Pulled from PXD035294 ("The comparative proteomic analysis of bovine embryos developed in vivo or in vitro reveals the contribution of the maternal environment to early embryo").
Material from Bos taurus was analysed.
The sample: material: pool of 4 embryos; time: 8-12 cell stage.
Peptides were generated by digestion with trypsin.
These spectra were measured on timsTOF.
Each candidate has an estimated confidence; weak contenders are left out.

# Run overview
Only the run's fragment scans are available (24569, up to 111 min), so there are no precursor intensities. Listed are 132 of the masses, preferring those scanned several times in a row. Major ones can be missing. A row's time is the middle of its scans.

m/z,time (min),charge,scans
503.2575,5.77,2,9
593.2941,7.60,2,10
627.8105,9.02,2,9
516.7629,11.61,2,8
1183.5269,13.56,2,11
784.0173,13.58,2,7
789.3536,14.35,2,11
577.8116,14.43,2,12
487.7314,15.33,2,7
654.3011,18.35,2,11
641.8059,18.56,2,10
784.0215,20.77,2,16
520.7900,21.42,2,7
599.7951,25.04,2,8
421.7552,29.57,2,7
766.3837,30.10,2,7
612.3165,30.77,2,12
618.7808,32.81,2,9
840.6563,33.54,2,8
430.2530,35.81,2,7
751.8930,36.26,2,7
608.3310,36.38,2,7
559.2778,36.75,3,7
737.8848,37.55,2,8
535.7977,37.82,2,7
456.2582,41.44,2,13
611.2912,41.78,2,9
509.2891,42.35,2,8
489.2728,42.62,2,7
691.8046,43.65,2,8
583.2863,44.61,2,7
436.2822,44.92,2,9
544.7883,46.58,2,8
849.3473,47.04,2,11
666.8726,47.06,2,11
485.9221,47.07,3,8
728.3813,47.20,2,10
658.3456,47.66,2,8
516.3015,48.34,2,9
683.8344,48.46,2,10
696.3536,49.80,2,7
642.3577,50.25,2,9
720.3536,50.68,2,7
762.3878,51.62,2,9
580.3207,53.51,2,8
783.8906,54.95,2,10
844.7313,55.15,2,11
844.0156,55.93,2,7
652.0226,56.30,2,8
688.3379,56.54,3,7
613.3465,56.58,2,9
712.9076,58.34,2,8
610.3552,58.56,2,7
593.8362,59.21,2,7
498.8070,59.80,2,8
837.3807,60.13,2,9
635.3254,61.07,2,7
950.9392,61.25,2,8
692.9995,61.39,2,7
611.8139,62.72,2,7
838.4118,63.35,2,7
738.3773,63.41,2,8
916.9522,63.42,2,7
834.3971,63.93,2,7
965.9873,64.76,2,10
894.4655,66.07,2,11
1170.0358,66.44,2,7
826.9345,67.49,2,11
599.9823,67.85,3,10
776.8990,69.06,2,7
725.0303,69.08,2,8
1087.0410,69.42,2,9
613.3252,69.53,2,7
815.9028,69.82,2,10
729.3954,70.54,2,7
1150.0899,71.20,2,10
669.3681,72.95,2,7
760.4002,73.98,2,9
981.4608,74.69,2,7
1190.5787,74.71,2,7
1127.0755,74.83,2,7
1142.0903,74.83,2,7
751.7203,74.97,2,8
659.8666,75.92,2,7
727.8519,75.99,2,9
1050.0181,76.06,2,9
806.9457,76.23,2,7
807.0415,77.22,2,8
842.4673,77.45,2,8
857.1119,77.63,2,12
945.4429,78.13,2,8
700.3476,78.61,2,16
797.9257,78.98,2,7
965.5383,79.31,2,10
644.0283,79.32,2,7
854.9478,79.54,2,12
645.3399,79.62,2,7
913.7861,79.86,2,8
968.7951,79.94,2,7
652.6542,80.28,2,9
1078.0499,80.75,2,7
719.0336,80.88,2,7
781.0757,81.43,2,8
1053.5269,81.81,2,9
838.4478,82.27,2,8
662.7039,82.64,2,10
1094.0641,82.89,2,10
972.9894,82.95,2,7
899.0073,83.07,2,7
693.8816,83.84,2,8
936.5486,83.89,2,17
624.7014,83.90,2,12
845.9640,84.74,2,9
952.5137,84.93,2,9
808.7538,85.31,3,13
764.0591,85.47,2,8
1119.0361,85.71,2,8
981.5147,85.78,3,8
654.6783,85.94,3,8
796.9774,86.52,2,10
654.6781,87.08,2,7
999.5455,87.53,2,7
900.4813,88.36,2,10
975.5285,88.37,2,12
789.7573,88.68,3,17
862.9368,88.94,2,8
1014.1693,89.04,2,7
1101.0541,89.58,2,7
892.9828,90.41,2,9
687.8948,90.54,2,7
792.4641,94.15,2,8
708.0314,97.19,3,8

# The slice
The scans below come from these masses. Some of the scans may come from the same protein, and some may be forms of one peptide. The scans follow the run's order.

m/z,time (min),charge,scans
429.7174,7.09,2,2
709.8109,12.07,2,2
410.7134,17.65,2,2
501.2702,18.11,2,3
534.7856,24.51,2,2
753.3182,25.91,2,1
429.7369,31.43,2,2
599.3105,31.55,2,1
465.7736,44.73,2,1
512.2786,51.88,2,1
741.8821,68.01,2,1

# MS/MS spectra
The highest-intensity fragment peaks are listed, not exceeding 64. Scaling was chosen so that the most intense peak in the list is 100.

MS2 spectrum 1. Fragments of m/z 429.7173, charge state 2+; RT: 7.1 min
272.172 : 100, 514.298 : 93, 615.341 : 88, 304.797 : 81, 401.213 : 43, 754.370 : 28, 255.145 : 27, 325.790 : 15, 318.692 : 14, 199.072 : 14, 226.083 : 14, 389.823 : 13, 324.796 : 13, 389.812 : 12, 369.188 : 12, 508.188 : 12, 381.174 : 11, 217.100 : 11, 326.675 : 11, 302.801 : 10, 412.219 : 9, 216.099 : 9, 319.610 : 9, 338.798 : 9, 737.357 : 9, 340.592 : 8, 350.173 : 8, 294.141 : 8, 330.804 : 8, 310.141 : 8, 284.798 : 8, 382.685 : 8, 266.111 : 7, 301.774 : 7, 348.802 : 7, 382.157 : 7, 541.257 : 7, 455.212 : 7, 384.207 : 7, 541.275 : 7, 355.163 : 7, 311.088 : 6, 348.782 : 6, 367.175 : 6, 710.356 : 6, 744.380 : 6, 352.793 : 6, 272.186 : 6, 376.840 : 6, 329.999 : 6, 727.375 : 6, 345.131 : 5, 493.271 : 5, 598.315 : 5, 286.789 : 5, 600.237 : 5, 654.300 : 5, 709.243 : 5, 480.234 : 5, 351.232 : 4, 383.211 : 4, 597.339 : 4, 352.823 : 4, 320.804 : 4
Likeliest peptide: NETLEPR [very high, 99%]
Annotated peaks:
y2+: 272.172
y4+: 514.298
y5+: 615.341
y3+: 401.213
y2-NH3+: 255.145
b2-H2O+: 226.083
a2+: 216.099
y6+: 744.380
y5-NH3+: 598.315
y5-H2O+: 597.339

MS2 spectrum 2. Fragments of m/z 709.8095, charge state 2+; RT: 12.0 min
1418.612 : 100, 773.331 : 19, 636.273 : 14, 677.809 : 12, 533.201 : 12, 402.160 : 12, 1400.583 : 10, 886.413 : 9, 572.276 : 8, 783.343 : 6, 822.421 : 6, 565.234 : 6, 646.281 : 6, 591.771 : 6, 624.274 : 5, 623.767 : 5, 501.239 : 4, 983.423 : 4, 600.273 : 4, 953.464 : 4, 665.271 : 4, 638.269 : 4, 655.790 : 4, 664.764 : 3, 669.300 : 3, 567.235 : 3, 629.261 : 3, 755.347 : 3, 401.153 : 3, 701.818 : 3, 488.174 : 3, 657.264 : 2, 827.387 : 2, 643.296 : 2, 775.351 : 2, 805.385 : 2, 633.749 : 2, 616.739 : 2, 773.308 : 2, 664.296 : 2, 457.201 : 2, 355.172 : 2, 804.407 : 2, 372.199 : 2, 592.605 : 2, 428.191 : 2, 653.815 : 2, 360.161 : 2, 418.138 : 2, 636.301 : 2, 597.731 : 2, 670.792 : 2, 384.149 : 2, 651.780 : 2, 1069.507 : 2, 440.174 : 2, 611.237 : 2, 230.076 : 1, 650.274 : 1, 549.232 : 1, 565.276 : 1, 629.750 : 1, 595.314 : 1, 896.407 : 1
Likeliest peptide: TANDMIHAENM(+15.99)R [very high, 99%]
Annotated peaks:
precursor+: 1418.612
y6+: 773.331
y5+: 636.273
precursor-CH4SO++: 677.809
b5+: 533.201
b4+: 402.160
y7+: 886.413
y5-CH4SO+: 572.276
b7+: 783.343
y7-CH4SO+: 822.421
y4+: 565.234
b6+: 646.281
y10++ iso1: 624.274
y10++: 623.767
y4-CH4SO+: 501.239
b9+: 983.423
b6-NH3+: 629.261
a7+: 755.347
y3-CH4SO+: 372.199
b4-H2O+: 384.149
y11-H2O++: 650.274
b10++: 549.232

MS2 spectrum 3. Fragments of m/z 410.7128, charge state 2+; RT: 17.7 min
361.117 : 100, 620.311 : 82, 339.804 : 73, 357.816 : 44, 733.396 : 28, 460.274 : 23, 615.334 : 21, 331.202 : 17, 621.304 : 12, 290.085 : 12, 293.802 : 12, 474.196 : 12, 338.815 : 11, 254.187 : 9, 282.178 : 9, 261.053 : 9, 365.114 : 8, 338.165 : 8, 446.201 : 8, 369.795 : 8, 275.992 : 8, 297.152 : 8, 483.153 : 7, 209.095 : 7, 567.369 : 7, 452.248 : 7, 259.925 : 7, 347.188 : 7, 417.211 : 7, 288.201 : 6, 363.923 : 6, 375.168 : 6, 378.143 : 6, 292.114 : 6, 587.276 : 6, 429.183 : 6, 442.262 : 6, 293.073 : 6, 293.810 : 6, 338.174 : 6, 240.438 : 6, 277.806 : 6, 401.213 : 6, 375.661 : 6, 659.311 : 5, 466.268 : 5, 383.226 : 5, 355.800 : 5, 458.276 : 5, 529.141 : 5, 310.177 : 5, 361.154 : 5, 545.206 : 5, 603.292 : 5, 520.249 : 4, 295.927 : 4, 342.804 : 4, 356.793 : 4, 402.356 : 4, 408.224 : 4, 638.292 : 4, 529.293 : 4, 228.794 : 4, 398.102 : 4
Likeliest peptide: SLC(+57.02)EALK [high, 90%]
Annotated peaks:
y5+: 620.311
y6+: 733.396
y4+: 460.274
y4-H2O+: 442.262
b3+: 361.154
y5-NH3+: 603.292

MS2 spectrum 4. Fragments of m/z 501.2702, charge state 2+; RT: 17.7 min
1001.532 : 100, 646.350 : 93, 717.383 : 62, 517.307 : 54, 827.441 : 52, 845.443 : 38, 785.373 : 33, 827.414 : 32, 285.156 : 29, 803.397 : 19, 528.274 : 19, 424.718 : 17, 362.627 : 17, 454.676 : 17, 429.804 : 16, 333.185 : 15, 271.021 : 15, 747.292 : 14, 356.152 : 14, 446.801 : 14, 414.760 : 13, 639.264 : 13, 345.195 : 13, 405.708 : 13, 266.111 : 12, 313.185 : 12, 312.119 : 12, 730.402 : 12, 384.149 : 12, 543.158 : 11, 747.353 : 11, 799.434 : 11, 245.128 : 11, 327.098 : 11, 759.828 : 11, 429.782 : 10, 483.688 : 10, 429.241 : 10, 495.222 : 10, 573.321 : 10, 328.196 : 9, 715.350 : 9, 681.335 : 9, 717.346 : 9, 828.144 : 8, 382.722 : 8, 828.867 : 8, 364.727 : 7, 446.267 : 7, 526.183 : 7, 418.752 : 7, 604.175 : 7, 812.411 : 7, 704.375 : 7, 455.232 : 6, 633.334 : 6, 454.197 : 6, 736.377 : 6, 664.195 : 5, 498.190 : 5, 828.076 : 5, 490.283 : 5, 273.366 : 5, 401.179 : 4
Likeliest peptide: GVQAEALASR [very high, 99%]
Annotated peaks:
precursor+: 1001.532
y6+: 646.350
y7+: 717.383
y5+: 517.307
y8-H2O+: 827.441
y8+: 845.443
b9+: 827.414
b3+: 285.156
y3+: 333.185
y2-NH3+: 245.128
y4-NH3+: 429.241
y4+: 446.267

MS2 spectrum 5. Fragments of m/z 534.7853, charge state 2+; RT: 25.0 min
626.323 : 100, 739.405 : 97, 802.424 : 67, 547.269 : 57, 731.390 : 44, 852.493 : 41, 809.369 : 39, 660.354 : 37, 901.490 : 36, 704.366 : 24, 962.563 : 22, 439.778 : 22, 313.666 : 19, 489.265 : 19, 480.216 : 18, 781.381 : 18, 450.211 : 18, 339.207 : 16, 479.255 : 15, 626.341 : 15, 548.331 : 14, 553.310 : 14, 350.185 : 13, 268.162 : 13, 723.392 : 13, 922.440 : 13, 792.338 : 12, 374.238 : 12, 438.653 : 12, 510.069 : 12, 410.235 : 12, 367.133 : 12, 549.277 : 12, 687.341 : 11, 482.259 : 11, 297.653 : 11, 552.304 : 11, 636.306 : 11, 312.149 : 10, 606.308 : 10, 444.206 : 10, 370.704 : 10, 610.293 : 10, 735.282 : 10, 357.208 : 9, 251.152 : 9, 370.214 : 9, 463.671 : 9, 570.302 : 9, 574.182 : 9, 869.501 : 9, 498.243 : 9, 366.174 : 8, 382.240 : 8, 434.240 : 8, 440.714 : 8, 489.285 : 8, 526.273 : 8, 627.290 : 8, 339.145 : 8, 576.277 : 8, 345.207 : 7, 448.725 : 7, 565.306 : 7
Likeliest peptide: DTILHDNLK [very high, 99%]
Annotated peaks:
y5+: 626.323
y6+: 739.405
y7+: 852.493
b7+: 809.369
y5++: 313.666
y4+: 489.265
LHDN internal: 480.216
a7+: 781.381
y3+: 374.238
HDN internal: 367.133
b3-H2O+: 312.149
y3-NH3+: 357.208
LHD internal: 366.174
precursor-NH3++: 526.273

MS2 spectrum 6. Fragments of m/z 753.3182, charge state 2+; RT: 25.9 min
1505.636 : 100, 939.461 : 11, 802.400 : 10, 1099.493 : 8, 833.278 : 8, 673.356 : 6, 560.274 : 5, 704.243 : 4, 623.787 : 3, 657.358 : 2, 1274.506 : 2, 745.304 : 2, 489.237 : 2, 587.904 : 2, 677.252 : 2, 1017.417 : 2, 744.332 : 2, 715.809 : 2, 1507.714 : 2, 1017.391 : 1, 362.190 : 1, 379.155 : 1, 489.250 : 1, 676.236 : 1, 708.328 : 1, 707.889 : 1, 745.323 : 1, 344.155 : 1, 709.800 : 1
Likeliest peptide: SGDFC(+57.02)HEIAQEGR [very high, 99%]
Annotated peaks:
precursor+: 1505.636
y8+: 939.461
y7+: 802.400
y9+: 1099.493
b7+: 833.278
y6+: 673.356
y5+: 560.274
b6+: 704.243
y10++: 623.787
b11+: 1274.506
y4+: 489.237
b9+: 1017.417
precursor-H2O++: 744.332
y3-NH3+: 344.155
y12++: 709.800

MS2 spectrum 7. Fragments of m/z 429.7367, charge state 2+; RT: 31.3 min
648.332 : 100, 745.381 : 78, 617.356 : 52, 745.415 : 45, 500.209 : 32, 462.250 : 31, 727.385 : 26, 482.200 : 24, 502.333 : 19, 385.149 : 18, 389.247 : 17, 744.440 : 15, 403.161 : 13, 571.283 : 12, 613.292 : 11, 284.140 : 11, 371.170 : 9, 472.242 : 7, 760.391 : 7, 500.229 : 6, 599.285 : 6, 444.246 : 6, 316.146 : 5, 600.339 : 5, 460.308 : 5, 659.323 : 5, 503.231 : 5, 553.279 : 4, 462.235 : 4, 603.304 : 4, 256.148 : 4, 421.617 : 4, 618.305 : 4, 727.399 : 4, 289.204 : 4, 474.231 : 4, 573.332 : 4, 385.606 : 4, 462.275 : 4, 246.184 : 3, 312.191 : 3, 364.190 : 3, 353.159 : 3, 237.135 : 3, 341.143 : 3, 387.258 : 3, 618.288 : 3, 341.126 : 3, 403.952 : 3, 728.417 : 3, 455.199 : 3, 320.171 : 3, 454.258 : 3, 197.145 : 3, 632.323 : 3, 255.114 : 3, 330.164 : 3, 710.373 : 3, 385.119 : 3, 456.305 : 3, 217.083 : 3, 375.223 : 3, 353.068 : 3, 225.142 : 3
Likeliest peptide: IPWSEVK [very high, 98%]
Annotated peaks:
y5+: 648.332
y6+: 745.381
PWSE internal: 500.209
y4+: 462.250
y6-H2O+: 727.385
WSE-H2O internal: 385.149
WSE internal: 403.161
b5+: 613.292
PWS internal: 371.170
y4-H2O+: 444.246
SEV internal: 316.146
y2+: 246.184
y6-H2O++: 364.190
PWS-H2O internal: 353.159
y3+: 375.223
Another precursor seems to contribute: LQDLTLR, 2+, precursor 429.75. Ions: y3+ 389.247, y4+ 502.333, y5+ 617.356, y6+ 745.415

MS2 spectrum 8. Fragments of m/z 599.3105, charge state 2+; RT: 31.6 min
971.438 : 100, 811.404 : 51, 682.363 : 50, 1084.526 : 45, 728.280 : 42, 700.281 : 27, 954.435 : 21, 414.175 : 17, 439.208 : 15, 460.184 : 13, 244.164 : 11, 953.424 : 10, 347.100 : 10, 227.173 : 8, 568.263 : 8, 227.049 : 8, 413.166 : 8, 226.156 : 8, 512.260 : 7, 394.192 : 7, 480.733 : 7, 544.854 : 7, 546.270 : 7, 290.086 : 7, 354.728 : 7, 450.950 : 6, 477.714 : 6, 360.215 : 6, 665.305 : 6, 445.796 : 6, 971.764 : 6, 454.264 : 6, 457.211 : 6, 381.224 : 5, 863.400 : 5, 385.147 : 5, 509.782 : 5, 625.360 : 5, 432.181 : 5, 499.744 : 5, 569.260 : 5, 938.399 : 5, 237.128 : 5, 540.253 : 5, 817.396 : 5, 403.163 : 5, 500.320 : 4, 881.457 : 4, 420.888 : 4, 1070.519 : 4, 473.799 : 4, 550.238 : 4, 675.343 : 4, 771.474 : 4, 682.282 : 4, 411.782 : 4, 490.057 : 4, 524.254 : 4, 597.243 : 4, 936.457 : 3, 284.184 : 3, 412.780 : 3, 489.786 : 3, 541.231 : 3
Likeliest peptide: LLC(+57.02)EGLMHPK [very high, 99%]
Annotated peaks:
y8+: 971.438
y7+: 811.404
y6+: 682.363
y9+: 1084.526
b8+: 954.435
GLMH internal: 439.208
LC(+57.02)EG internal: 460.184
y2+: 244.164
y8-H2O+: 953.424
C(+57.02)EG internal: 347.100
b2+: 227.173
y2-H2O+: 226.156
y4+: 512.260
y8-NH3++: 477.714
y3+: 381.224
y5+: 625.360
b7+: 817.396
LC(+57.02)E internal: 403.163
b8-H2O+: 936.457

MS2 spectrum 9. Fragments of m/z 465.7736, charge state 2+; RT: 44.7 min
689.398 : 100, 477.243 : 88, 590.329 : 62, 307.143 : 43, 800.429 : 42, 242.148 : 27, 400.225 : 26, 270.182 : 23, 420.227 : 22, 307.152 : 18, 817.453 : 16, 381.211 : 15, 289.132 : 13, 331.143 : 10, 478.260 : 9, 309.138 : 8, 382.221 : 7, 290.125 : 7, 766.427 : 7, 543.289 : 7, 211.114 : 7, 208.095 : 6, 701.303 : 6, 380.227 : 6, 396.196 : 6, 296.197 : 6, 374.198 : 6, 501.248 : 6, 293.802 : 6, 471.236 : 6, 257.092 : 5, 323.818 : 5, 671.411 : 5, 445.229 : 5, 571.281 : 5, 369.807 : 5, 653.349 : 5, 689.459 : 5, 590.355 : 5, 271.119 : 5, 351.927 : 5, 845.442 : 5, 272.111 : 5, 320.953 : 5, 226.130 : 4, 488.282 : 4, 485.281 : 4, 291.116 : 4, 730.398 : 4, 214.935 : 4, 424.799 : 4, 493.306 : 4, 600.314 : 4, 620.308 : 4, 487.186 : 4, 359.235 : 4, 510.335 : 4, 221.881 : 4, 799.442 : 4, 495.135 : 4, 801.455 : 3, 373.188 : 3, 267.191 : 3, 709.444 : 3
Likeliest peptide: LQVLGLC(+57.02)K [very high, 99%]
Annotated peaks:
y6+: 689.398
y4+: 477.243
y5+: 590.329
y2+: 307.143
y7-NH3+: 800.429
b2+: 242.148
y3+: 420.227
y7+: 817.453
y2-H2O+: 289.132
GLC(+57.02) internal: 331.143
b7-H2O+: 766.427
b5-H2O+: 493.306

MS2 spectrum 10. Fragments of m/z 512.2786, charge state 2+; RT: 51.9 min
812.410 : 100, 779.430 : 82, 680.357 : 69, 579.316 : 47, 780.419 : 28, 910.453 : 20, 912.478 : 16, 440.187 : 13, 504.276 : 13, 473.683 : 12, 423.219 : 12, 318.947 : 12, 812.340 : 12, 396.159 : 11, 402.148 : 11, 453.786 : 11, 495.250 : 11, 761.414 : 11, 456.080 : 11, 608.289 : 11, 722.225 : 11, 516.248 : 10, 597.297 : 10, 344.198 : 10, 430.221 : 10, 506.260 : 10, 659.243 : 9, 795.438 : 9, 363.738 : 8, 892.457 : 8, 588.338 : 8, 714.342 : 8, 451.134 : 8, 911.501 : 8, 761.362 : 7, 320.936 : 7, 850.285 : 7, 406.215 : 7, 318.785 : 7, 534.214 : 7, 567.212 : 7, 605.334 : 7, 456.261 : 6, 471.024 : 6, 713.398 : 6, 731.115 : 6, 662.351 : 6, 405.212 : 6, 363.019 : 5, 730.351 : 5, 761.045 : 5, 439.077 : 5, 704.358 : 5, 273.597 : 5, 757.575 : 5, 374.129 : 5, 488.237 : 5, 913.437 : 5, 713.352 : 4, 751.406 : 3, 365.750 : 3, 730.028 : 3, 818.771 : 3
Likeliest peptide: LMVTGVFEK [very high, 99%]
Annotated peaks:
y7+: 779.430
y6+: 680.357
y5+: 579.316
y8+: 910.453
y4-H2O+: 504.276
y3+: 423.219
y7-H2O+: 761.414
b3+: 344.198
y8-H2O+: 892.457
y6-H2O+: 662.351
y3-H2O+: 405.212

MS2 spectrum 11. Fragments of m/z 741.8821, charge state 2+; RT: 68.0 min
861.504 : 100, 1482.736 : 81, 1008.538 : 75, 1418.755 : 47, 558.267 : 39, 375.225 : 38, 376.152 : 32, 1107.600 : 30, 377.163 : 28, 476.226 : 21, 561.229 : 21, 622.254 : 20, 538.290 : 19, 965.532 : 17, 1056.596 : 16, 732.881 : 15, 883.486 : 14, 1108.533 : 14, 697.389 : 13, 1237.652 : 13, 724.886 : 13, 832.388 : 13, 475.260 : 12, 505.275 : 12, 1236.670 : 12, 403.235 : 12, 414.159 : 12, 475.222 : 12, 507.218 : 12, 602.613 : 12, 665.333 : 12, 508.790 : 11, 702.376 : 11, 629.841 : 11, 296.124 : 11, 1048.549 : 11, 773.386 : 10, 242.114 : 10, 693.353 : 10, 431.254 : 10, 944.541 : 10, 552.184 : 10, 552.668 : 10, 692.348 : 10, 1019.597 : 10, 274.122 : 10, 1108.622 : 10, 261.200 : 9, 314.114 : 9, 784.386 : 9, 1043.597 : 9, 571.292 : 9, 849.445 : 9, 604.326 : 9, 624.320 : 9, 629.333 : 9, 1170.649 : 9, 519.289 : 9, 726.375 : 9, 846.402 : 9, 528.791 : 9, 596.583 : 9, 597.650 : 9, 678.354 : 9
Likeliest peptide: VM(+15.99)EVM(+15.99)PLLYDLK [very high, 99%]
Annotated peaks:
y7+: 861.504
y8+: 1008.538
y3+: 375.225
b3+: 376.152
y9+: 1107.600
b5+: 622.254
y4+: 538.290
precursor-H2O++: 732.881
b9+: 1108.533
b7+: 832.388
y10+: 1236.670
b4+: 475.222
y7++: 431.254
y8-CH4SO+: 944.541
y11++: 692.348

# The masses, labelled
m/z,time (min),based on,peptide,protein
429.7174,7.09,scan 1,NETLEPR,NLRP14
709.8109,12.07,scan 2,TANDMIHAENM(+15.99)R,MSN
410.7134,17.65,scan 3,SLC(+57.02)EALK,NLRP14
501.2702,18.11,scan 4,GVQAEALASR,LRPAP1
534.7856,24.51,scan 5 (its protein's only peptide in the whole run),DTILHDNLK,GNA13 (rests on one peptide)
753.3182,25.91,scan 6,SGDFC(+57.02)HEIAQEGR,NLRP14
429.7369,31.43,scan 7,IPWSEVK,NLRP14
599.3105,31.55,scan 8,LLC(+57.02)EGLMHPK,NLRP14
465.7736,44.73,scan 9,LQVLGLC(+57.02)K,NLRP14
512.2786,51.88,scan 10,LMVTGVFEK,NLRP14
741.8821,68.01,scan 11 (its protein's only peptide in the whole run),VM(+15.99)EVM(+15.99)PLLYDLK,PDPR (rests on one peptide)

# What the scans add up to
- Scans 1, 3, 6, 7, 8, 9 and 10: 7 peptides of NLR family pyrin domain containing 14 (NLRP14, A0A3Q1LRH3). These scans cover residues 36-42, 46-52, 148-160, 634-642, 751-757, 808-817 and 1048-1055 of its 1096 residues.